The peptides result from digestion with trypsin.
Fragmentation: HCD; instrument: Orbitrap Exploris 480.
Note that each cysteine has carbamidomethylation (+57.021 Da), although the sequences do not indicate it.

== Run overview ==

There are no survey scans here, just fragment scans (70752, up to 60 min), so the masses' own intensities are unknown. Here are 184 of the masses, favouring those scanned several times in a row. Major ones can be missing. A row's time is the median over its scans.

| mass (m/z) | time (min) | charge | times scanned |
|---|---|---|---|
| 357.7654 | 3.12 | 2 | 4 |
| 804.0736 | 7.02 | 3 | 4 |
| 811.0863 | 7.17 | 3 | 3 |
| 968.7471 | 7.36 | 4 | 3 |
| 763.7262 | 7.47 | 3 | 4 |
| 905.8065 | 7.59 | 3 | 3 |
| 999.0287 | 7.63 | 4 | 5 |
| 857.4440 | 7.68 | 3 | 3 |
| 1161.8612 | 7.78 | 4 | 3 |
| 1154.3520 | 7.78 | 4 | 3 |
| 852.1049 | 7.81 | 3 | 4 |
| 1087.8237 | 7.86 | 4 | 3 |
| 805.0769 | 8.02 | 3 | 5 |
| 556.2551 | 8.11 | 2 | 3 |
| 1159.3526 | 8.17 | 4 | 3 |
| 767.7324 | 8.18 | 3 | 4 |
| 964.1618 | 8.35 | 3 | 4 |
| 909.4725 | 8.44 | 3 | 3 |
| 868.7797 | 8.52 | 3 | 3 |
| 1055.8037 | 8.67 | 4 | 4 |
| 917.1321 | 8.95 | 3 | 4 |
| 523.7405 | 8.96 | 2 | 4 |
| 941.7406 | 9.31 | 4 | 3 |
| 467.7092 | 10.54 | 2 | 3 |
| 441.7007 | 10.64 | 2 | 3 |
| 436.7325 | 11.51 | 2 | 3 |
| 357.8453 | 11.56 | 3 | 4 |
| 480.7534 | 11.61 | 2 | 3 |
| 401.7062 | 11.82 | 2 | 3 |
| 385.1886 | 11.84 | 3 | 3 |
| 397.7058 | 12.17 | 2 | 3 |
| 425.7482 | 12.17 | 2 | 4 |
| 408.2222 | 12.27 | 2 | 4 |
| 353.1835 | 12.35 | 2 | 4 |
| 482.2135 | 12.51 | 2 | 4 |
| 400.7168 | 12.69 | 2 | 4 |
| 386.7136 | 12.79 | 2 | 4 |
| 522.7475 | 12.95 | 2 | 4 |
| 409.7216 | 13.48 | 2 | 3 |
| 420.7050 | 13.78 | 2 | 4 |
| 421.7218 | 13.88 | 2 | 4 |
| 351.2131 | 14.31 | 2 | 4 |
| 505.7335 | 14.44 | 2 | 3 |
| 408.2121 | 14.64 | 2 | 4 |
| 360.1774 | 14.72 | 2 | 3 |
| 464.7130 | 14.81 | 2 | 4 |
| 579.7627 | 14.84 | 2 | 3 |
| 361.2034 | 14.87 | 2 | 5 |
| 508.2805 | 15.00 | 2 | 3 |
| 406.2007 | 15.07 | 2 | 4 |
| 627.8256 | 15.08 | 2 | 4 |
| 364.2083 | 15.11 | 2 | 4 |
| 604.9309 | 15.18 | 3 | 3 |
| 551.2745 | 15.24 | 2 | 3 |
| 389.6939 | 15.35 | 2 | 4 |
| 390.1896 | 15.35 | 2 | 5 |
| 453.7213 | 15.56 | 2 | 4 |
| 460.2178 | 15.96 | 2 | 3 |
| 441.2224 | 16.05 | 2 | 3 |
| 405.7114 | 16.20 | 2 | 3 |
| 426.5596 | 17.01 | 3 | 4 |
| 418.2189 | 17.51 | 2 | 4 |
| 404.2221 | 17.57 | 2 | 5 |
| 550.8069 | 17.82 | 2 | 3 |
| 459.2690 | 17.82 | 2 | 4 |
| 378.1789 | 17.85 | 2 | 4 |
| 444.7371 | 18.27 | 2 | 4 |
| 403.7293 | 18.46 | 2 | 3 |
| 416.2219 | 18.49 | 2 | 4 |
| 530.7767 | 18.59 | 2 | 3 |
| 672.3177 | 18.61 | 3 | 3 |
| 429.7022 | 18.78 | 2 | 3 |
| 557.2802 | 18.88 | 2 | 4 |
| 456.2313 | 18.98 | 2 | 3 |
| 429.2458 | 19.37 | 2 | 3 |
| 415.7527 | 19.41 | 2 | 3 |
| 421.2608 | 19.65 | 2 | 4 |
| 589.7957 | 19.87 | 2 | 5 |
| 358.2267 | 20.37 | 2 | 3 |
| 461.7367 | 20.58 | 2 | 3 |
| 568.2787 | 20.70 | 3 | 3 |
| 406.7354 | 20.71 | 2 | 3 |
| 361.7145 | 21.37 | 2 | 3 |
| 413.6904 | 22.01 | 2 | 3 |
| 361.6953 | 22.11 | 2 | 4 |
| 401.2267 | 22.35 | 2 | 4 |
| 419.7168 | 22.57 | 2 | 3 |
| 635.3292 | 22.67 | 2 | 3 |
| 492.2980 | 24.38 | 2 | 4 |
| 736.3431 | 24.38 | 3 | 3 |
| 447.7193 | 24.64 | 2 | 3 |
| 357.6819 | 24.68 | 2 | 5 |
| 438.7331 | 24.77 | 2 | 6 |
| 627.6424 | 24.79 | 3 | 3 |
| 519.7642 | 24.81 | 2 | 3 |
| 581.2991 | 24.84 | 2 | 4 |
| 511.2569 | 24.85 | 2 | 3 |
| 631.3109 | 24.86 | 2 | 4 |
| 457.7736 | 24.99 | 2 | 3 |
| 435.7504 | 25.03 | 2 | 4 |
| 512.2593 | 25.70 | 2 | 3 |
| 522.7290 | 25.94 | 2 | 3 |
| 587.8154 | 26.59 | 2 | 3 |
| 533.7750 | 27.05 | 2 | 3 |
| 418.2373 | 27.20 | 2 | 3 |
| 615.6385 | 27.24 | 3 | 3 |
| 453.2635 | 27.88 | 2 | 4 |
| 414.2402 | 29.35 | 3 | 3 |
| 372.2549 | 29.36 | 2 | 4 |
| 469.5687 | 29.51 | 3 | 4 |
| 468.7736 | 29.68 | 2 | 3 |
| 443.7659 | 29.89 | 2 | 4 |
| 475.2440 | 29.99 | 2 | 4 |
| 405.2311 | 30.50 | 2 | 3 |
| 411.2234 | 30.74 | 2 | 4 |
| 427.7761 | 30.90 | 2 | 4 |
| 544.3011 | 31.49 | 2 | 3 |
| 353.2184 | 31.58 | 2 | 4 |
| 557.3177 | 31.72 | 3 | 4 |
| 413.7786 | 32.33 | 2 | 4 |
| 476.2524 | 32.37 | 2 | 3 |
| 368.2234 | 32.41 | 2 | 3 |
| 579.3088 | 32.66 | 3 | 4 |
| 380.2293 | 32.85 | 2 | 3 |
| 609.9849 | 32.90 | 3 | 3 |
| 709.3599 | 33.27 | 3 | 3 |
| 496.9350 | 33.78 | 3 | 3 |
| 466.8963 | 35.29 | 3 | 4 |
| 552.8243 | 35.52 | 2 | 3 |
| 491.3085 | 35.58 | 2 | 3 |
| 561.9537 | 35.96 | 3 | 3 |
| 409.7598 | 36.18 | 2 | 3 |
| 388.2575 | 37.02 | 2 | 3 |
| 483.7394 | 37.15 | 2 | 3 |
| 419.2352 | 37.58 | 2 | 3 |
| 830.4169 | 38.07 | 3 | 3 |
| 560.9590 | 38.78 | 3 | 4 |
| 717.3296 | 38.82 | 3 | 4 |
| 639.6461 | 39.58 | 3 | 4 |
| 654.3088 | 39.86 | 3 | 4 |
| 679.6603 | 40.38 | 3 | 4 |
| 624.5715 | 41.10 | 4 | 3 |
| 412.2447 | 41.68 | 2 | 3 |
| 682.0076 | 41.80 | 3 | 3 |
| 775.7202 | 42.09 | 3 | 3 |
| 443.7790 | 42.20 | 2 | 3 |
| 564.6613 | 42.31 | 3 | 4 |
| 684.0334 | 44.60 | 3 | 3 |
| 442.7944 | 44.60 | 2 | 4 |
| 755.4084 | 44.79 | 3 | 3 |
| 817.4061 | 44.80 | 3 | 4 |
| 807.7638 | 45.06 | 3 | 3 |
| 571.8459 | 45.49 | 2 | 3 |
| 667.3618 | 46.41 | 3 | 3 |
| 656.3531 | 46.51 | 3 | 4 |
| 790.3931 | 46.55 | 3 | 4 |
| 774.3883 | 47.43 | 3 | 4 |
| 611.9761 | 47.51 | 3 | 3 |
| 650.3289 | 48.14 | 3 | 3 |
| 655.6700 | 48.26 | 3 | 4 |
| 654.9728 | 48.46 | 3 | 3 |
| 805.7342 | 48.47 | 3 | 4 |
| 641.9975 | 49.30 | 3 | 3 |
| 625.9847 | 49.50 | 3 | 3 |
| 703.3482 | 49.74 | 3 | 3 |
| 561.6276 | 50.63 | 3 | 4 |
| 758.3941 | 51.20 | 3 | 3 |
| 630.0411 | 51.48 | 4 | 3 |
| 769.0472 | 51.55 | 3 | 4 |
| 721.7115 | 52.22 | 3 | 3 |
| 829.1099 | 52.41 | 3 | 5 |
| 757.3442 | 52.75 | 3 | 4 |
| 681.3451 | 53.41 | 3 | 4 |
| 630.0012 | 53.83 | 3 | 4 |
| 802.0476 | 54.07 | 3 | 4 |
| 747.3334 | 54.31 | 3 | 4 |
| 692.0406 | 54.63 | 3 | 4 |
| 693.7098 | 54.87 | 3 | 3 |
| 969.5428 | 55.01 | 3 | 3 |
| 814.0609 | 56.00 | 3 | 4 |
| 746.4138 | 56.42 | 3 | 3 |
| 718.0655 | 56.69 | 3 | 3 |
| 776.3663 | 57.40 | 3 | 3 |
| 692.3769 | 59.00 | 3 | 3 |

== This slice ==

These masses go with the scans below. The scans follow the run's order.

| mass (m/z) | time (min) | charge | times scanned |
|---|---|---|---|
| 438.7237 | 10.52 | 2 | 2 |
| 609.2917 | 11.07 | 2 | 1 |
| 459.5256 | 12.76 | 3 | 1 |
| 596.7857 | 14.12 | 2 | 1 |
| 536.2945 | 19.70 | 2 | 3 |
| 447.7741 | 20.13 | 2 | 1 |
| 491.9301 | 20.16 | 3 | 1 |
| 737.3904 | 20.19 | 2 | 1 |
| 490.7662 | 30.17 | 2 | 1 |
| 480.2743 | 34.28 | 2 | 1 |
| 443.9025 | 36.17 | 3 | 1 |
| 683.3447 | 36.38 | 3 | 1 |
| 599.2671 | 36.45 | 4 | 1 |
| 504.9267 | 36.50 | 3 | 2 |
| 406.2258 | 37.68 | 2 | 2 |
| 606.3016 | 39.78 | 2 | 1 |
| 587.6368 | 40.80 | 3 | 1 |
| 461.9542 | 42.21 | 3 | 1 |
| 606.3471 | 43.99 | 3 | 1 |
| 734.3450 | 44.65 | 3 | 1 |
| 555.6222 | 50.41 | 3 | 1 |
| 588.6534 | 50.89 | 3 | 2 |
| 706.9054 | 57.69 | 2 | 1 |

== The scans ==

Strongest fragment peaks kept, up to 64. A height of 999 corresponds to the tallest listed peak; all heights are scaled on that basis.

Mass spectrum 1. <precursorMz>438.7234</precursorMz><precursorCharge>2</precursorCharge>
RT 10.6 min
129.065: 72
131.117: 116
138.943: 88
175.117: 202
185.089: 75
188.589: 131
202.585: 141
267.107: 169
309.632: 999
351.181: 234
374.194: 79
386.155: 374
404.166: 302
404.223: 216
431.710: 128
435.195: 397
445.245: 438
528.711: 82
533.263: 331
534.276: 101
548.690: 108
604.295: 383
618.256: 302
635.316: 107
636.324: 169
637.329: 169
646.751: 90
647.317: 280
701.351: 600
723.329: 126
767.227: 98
Putative peptide: no reliable match

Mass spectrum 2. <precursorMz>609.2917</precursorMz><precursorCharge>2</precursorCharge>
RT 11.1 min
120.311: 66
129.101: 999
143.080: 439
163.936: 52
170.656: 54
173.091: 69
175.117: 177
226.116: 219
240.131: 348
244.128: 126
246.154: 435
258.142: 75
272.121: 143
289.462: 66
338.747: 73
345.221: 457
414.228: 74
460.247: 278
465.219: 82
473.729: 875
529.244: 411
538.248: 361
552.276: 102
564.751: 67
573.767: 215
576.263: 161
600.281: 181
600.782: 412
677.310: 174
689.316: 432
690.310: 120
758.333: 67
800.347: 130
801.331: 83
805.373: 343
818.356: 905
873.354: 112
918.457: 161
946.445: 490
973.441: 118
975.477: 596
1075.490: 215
Putative peptide: AAEKENDDGLR - near certain
Ion assignments: 143.080 b2; 175.117 y1; 240.131 int. EK-18; 244.128 a3; 258.142 int. EK; 272.121 b3; 345.221 y3; 460.247 y4; 465.219 y8-17^2; 473.729 y8^2; 529.244 y9-18^2; 538.248 y9^2; 573.767 y10^2; 600.281 parent-18^2; 689.316 y6; 758.333 b7; 800.347 y7-18; 801.331 y7-17; 818.356 y7; 873.354 b8; 946.445 y8; 1075.490 y9

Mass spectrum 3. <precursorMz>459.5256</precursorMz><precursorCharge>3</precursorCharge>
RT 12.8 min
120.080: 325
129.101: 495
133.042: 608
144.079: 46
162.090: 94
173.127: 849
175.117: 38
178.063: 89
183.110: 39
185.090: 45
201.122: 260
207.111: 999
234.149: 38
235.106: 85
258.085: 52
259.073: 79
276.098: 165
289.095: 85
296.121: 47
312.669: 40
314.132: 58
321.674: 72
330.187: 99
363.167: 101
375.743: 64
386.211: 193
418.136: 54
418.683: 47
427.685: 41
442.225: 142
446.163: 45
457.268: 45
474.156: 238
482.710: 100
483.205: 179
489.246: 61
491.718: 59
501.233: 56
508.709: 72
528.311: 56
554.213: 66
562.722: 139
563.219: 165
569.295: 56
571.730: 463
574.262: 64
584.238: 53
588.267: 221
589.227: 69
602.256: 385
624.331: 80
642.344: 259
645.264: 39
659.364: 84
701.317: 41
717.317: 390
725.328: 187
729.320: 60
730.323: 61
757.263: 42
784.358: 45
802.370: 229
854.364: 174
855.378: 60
Putative peptide: SFCQEHSDGGPR - near certain
Ion assignments: 120.080 imm. F; 133.042 imm. C(cam); 175.117 y1; 207.111 a2; 235.106 b2; 363.167 y7^2; 386.211 y4; 418.136 int. CQE; 418.683 y8-18^2; 427.685 y8^2; 482.710 y9-18^2; 483.205 y9-17^2; 491.718 y9^2; 501.233 y5; 562.722 y10-18^2; 563.219 y10-17^2; 571.730 y10^2; 588.267 y6; 645.264 y11^2; 725.328 y7; 854.364 y8

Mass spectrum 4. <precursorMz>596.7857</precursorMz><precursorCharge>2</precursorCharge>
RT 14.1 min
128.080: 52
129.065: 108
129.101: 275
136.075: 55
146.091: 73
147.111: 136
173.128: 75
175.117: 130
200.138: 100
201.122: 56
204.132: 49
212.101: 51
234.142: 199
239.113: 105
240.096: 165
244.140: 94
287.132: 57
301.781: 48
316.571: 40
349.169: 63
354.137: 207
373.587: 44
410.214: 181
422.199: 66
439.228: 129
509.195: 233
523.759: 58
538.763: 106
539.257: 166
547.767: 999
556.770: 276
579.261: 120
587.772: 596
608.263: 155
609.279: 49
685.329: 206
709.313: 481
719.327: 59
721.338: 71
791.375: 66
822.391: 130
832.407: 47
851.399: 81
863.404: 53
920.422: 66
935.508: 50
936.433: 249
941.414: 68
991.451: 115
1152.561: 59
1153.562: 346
Putative peptide: QQNITVCDSK - near certain
Ion assignments: 129.101 y1-18; 147.111 y1; 234.142 y2; 239.113 b2-18; 240.096 b2-17; 349.169 y3; 354.137 b3-17; 509.195 y4; 587.772 parent-18^2; 608.263 y5; 709.313 y6; 822.391 y7; 936.433 y8; 941.414 b8-18

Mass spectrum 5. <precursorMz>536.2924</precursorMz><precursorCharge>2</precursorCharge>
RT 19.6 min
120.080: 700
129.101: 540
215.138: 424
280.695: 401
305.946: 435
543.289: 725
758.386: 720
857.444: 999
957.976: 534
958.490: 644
Putative peptide: ITVNTPEAAR - very likely
Ion assignments: 215.138 b2; 543.289 y5; 758.386 y7; 857.444 y8; 958.490 y9

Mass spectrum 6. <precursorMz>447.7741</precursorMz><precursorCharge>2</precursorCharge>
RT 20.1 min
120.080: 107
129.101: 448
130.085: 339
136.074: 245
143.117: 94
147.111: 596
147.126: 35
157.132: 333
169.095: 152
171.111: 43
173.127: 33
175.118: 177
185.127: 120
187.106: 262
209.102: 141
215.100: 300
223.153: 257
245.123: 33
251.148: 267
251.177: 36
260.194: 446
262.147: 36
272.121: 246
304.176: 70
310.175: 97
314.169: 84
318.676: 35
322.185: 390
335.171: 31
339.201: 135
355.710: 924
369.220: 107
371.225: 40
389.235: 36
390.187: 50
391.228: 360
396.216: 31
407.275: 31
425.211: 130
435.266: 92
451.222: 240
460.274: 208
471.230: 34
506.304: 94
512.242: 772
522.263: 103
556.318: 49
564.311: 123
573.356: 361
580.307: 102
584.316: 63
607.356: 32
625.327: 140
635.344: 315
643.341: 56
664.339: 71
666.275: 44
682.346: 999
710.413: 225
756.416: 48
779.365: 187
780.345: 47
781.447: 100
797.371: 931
Putative peptide: LAHLAEIK - near certain
Ion assignments: 129.101 y1-18; 130.085 y1-17; 147.111 y1; 157.132 a2; 185.127 b2; 260.194 y2; 304.176 b3-18; 314.169 int. LAE; 322.185 b3; 355.710 y6^2; 371.225 y3-18; 389.235 y3; 391.228 y7^2; 407.275 a4; 435.266 b4; 451.222 int. HLAE; 460.274 y4; 506.304 b5; 573.356 y5; 635.344 b6; 710.413 y6; 781.447 y7

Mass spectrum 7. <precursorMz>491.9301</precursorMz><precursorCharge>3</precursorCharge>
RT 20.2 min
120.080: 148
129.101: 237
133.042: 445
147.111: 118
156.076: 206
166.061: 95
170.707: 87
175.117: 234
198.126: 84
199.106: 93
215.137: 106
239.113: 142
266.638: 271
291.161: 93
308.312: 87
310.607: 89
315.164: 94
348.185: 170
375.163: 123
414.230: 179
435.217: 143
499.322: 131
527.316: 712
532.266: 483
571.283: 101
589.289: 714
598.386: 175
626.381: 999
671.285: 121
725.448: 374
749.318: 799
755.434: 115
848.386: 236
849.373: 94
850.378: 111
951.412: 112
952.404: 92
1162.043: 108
Putative peptide: KGEVIVVCGPSGSGK - near certain
Ion assignments: 129.101 y1-18; 133.042 imm. C(cam); 147.111 y1; 199.106 b4-17^2; 266.638 y6^2; 291.161 y3; 315.164 b3; 348.185 y4; 375.163 y8^2; 414.230 b4; 435.217 y5; 499.322 a5; 527.316 b5; 532.266 y6; 571.283 y7-18; 589.289 y7; 598.386 a6; 626.381 b6; 725.448 b7; 749.318 y8; 848.386 y9

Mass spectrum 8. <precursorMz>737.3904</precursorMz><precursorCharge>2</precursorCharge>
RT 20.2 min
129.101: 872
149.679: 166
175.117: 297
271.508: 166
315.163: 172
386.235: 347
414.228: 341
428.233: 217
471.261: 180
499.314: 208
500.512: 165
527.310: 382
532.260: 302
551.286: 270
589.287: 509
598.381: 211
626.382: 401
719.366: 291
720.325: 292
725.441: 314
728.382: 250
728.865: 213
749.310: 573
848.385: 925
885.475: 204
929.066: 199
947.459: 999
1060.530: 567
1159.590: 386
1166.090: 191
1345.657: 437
The same neutral mass as scan 7, at another charge and at about the same time. The peaks in common include that scan's b4, b5, b6, b7, y6, y7, y8 and y9.
Putative peptide: KGEVIVVCGPSGSGK - very likely
Ion assignments: 129.101 y1-18; 315.163 b3; 386.235 a4; 414.228 b4; 527.310 b5; 532.260 y6; 589.287 y7; 598.381 a6; 626.382 b6; 725.441 b7; 728.382 parent-18^2; 728.865 parent-17^2; 749.310 y8; 848.385 y9; 885.475 b8; 947.459 y10; 1060.530 y11; 1159.590 y12; 1345.657 y14

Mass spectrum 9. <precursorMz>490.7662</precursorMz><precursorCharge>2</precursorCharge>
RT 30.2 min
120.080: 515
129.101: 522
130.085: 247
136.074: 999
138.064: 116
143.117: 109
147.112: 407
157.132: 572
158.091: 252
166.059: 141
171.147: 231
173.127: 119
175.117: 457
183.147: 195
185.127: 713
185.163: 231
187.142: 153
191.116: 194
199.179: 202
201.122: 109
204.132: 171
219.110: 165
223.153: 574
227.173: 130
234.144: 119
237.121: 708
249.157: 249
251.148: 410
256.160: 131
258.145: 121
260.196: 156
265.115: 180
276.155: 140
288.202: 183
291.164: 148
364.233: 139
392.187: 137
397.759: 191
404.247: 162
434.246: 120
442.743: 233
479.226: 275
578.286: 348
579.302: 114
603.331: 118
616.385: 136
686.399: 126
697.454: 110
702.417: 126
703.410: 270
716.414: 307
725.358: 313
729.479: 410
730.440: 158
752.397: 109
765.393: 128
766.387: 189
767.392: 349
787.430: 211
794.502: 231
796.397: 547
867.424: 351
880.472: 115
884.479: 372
Putative peptide: no peptide assigned

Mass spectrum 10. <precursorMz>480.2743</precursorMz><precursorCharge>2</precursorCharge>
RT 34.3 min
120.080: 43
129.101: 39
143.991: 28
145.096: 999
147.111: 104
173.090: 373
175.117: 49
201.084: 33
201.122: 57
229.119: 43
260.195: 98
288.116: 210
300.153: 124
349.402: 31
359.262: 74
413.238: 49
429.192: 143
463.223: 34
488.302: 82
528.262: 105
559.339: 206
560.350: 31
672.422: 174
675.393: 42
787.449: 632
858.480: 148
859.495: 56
Putative peptide: TADLAEVLK - near certain
Ion assignments: 129.101 y1-18; 145.096 a2; 147.111 y1; 173.090 b2; 201.084 int. AE; 260.195 y2; 288.116 b3; 300.153 int. ADL; 359.262 y3; 413.238 int. LAEV; 429.192 int. DLAE; 488.302 y4; 559.339 y5; 672.422 y6; 787.449 y7; 858.480 y8

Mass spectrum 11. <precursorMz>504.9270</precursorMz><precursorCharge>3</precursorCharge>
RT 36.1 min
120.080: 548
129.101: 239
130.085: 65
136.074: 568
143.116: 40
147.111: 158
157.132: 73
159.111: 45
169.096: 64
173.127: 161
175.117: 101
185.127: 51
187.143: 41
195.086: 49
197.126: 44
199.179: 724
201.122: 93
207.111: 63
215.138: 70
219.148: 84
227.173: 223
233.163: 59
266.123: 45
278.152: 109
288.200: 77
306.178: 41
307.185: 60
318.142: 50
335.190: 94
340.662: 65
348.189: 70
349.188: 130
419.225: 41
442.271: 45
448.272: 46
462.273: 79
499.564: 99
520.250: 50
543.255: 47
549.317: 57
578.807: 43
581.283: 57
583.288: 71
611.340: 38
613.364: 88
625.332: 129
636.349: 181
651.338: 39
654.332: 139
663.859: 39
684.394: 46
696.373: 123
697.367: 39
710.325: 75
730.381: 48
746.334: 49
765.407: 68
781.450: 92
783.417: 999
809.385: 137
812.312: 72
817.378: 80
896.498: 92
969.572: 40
Putative peptide: FVGHAAAYAYLAMK - near certain
Ion assignments: 120.080 imm. F; 129.101 y1-18; 130.085 y1-17; 136.074 imm. Y; 147.111 y1; 219.148 a2; 266.123 int. GHA; 278.152 y2; 348.189 int. AYL; 349.188 y3; 419.225 int. AYLA; 462.273 y4; 583.288 b6; 625.332 y5; 654.332 b7; 696.373 y6; 817.378 b8

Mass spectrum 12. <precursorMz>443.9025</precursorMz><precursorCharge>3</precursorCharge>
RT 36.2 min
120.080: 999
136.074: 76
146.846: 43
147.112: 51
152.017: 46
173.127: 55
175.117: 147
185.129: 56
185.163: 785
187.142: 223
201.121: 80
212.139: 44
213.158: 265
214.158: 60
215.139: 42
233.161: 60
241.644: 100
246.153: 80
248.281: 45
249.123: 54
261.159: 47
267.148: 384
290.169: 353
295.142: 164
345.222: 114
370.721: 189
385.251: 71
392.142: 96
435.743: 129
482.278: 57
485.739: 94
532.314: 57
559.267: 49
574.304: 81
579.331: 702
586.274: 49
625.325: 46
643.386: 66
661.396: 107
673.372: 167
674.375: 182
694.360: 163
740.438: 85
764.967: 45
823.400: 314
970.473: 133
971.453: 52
Putative peptide: VIFFEDPHVAR - near certain
Ion assignments: 120.080 imm. F; 175.117 y1; 185.163 a2; 213.158 b2; 233.161 int. IF-28; 241.644 y4^2; 246.153 y2; 261.159 int. IF; 267.148 int. FF-28; 290.169 y5^2; 295.142 int. FF; 345.222 y3; 392.142 int. FED; 482.278 y4; 485.739 y8^2; 559.267 y9^2; 579.331 y5; 694.360 y6; 823.400 y7; 970.473 y8

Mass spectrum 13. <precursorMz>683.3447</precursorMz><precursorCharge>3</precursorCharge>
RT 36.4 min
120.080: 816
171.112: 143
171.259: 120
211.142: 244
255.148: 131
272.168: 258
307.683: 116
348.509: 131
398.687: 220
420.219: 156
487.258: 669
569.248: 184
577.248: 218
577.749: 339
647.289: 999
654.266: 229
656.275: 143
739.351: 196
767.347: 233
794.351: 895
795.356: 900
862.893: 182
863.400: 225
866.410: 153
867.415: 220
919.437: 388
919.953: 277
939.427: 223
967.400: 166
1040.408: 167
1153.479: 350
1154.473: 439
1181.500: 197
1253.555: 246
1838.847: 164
Putative peptide: LPLGGSRDEIAAEGIACYR - very likely
Ion assignments: 211.142 b2; 569.248 y4; 739.351 y6; 862.893 y16^2; 863.400 y16^2 13C; 919.437 y17^2; 939.427 y8

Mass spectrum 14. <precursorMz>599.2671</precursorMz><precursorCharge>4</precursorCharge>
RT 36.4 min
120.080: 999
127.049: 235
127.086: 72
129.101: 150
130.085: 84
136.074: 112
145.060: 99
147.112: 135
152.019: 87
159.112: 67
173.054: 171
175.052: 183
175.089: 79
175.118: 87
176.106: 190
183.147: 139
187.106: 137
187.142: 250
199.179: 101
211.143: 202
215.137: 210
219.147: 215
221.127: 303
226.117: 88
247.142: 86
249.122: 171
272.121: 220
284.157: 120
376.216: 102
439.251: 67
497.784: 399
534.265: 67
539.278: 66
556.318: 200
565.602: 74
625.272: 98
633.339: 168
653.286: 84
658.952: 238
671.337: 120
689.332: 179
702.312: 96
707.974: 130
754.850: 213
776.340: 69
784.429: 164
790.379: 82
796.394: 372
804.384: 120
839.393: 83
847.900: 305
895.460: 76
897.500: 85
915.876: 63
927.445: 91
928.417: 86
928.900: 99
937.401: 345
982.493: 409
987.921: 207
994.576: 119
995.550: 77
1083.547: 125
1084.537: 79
Putative peptide: unassigned

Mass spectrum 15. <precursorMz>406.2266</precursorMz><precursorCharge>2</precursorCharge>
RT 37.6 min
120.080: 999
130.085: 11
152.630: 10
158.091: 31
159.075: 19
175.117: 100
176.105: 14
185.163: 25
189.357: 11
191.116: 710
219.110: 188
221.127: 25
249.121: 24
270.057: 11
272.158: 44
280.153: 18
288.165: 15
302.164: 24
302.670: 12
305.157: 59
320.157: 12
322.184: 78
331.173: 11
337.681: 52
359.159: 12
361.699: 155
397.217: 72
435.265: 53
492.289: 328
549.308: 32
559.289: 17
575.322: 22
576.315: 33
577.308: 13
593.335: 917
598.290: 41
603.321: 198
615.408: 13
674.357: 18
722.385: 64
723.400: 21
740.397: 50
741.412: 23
Putative peptide: AFTGLFR - near certain
Ion assignments: 120.080 imm. F; 158.091 y1-17; 159.075 int. TG; 175.117 y1; 191.116 a2; 219.110 b2; 221.127 int. FT-28; 249.121 int. FT; 272.158 int. TGL; 288.165 y5-18^2; 305.157 y2-17; 320.157 b3; 322.184 y2; 361.699 y6-18^2; 397.217 parent-18^2; 435.265 y3; 492.289 y4; 575.322 y5-18; 593.335 y5; 722.385 y6-18; 740.397 y6

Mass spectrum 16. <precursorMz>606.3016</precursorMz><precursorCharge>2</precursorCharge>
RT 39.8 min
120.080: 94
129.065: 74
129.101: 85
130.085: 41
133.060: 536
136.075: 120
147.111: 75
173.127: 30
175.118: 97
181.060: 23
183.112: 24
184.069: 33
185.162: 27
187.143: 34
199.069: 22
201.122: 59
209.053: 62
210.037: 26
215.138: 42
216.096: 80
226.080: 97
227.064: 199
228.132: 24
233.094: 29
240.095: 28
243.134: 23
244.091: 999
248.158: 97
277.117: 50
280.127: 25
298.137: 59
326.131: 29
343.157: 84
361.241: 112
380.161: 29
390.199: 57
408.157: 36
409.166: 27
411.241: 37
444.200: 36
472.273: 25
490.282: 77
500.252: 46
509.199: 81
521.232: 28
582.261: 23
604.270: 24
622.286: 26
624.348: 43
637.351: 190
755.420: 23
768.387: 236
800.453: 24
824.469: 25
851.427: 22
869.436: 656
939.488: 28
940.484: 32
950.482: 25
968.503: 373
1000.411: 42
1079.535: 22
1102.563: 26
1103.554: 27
Putative peptide: DQVTMFELTK - near certain
Ion assignments: 120.080 imm. F; 129.101 y1-18; 130.085 y1-17; 147.111 y1; 173.127 int. VT-28; 183.112 int. VT-18; 187.143 int. LT-28; 201.122 int. VT; 215.138 int. LT; 216.096 a2; 226.080 b2-18; 227.064 b2-17; 228.132 int. QV; 233.094 int. TM; 243.134 int. EL; 244.091 b2; 248.158 y2; 277.117 int. FE; 326.131 b3-17; 343.157 b3; 361.241 y3; 380.161 int. TMF; 390.199 int. FEL; 408.157 int. MFE; 444.200 b4; 472.273 y4-18; 490.282 y4; 509.199 int. TMFE; 637.351 y5; 768.387 y6; 851.427 y7-18; 869.436 y7; 968.503 y8; 1079.535 y9-17

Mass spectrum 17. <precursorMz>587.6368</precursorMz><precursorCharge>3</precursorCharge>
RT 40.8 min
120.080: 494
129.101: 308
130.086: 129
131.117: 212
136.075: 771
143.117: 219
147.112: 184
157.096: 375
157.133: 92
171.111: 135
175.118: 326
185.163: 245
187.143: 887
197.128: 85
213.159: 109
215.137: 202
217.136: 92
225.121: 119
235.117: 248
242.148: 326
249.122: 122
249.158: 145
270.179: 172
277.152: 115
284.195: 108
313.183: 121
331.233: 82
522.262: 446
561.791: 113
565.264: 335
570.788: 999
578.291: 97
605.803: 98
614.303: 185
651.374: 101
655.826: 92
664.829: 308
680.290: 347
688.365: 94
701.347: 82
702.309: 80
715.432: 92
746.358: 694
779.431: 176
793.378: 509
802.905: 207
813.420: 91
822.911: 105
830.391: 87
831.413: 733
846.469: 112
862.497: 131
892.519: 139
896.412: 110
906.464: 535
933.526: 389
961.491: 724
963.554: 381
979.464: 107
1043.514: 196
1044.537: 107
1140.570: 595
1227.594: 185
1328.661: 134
Putative peptide: VGLYTSPHLIDFNER - near certain
Ion assignments: 120.080 imm. F; 129.101 a2; 136.075 imm. Y; 143.117 int. GL-28; 157.096 b2; 171.111 int. GL; 175.118 y1; 235.117 int. PH; 249.158 int. LY-28; 270.179 b3; 277.152 int. LY; 522.262 y8^2; 561.791 y9-18^2; 565.264 y4; 570.788 y9^2; 614.303 y10^2; 655.826 y11-18^2; 664.829 y11^2; 680.290 y5; 746.358 y12^2; 793.378 y6; 802.905 y13^2; 831.413 y14^2; 906.464 y7; 1043.514 y8; 1140.570 y9; 1227.594 y10; 1328.661 y11

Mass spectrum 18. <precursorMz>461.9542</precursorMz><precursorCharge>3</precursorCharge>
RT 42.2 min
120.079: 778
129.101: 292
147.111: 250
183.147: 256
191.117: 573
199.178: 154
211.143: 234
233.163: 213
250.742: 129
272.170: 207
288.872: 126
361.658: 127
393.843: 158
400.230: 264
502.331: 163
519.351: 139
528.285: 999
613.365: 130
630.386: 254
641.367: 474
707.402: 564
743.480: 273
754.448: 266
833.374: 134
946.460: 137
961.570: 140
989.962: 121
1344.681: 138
Putative peptide: KLFLQILQQPR - near certain
Ion assignments: 120.079 imm. F; 272.170 y2; 400.230 y3; 502.331 b4; 528.285 y4; 613.365 b5-17; 630.386 b5; 641.367 y5; 743.480 b6; 754.448 y6

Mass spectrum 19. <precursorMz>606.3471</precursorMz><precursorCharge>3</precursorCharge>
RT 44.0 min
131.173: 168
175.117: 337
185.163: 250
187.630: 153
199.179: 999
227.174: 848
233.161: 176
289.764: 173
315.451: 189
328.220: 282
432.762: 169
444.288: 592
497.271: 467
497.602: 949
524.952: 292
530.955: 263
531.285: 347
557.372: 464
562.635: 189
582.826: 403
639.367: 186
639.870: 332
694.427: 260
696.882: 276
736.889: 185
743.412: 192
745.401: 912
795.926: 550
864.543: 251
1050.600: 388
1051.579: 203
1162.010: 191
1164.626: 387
Putative peptide: ILTPDLNGEGLHIGIVR - near certain
Ion assignments: 175.117 y1; 199.179 a2; 227.174 b2; 328.220 b3; 444.288 y4; 497.271 y14^3; 530.955 y15^3; 531.285 y15^3 13C; 557.372 y5; 582.826 y11^2; 639.367 y12^2; 694.427 y6; 696.882 y13^2; 736.889 y14-17^2; 745.401 y14^2; 795.926 y15^2; 864.543 y8; 1050.600 y10; 1164.626 y11

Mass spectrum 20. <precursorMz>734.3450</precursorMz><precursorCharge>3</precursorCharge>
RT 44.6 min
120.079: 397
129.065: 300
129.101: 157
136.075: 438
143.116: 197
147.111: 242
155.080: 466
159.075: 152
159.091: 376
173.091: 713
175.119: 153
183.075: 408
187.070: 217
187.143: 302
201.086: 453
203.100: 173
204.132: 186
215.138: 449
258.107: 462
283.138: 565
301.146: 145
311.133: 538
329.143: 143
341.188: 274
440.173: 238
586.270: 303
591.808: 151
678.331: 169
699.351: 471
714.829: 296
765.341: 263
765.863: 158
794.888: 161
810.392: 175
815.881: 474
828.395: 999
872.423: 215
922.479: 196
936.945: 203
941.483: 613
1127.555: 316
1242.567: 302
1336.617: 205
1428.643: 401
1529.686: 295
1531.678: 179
Putative peptide: EAGAEITTGEDWIELNMHGK - near certain
Ion assignments: 129.065 int. AG; 129.101 y1-18; 147.111 y1; 159.075 int. TG; 159.091 imm. W; 173.091 a2; 183.075 b2-18; 187.070 int. GE; 187.143 int. IT-28; 201.086 b2; 203.100 int. TT; 204.132 y2; 215.138 int. IT; 258.107 b3; 301.146 a4; 311.133 b4-18; 329.143 b4; 341.188 y3; 440.173 b5-18; 586.270 y5; 699.351 y6; 714.829 y12^2; 765.341 y13^2; 810.392 y7-18; 815.881 y14^2; 828.395 y7; 872.423 y15^2; 936.945 y16^2; 941.483 y8; 1127.555 y9; 1242.567 y10; 1428.643 y12; 1529.686 y13

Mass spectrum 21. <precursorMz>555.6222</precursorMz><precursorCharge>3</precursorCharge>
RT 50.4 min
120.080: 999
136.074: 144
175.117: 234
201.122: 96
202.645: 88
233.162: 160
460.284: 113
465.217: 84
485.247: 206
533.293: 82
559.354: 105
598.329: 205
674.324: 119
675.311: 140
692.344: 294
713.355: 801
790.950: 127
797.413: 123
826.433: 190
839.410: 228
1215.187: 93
Putative peptide: QHAAGLNFIDIYFR - near certain
Ion assignments: 120.080 imm. F; 136.074 imm. Y; 175.117 y1; 465.217 b5; 485.247 y3; 598.329 y4; 674.324 b7-18; 675.311 b7-17; 692.344 b7; 713.355 y5; 826.433 y6; 839.410 b8

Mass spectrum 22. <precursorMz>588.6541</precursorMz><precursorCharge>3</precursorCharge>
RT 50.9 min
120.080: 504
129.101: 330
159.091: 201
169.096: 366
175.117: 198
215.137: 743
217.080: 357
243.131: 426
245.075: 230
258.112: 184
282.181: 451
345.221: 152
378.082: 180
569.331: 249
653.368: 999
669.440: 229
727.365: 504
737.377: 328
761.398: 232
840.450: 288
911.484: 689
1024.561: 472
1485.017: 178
Putative peptide: LESEPALIALHNMLGR - near certain
Ion assignments: 169.096 int. PA; 175.117 y1; 215.137 a2; 217.080 int. ES; 243.131 b2; 282.181 int. PAL; 345.221 y3; 569.331 y10^2; 653.368 y12^2; 727.365 y6; 761.398 y14^2; 840.450 y7; 911.484 y8; 1024.561 y9

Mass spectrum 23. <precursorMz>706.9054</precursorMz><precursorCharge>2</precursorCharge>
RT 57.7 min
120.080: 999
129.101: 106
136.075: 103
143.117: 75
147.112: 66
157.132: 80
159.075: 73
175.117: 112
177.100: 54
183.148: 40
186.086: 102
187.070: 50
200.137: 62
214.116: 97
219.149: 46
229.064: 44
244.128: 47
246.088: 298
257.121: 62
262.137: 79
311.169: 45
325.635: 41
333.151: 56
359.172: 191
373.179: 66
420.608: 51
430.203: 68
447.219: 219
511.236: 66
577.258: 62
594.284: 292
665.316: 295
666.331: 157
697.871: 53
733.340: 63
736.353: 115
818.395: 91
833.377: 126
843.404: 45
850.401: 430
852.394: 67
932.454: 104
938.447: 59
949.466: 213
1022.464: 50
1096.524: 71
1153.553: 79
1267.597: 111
Putative peptide: unassigned

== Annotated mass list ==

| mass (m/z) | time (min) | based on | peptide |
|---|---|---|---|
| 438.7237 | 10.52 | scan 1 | not assigned |
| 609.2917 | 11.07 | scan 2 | AAEKENDDGLR |
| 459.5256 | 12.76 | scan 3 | SFCQEHSDGGPR |
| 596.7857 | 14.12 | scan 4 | QQNITVCDSK |
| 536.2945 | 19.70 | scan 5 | ITVNTPEAAR |
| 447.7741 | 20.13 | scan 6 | LAHLAEIK |
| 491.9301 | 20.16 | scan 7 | KGEVIVVCGPSGSGK |
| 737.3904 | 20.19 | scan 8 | KGEVIVVCGPSGSGK |
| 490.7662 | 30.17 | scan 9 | not assigned |
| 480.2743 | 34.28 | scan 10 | TADLAEVLK |
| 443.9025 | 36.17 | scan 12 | VIFFEDPHVAR |
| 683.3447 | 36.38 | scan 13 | LPLGGSRDEIAAEGIACYR |
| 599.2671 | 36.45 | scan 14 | not assigned |
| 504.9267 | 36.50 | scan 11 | FVGHAAAYAYLAMK |
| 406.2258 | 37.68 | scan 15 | AFTGLFR |
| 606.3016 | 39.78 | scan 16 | DQVTMFELTK |
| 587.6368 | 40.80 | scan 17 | VGLYTSPHLIDFNER |
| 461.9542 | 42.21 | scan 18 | KLFLQILQQPR |
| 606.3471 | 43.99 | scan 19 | ILTPDLNGEGLHIGIVR |
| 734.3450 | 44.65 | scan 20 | EAGAEITTGEDWIELNMHGK |
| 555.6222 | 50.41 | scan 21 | QHAAGLNFIDIYFR |
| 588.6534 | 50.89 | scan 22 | LESEPALIALHNMLGR |
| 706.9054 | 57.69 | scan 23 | not assigned |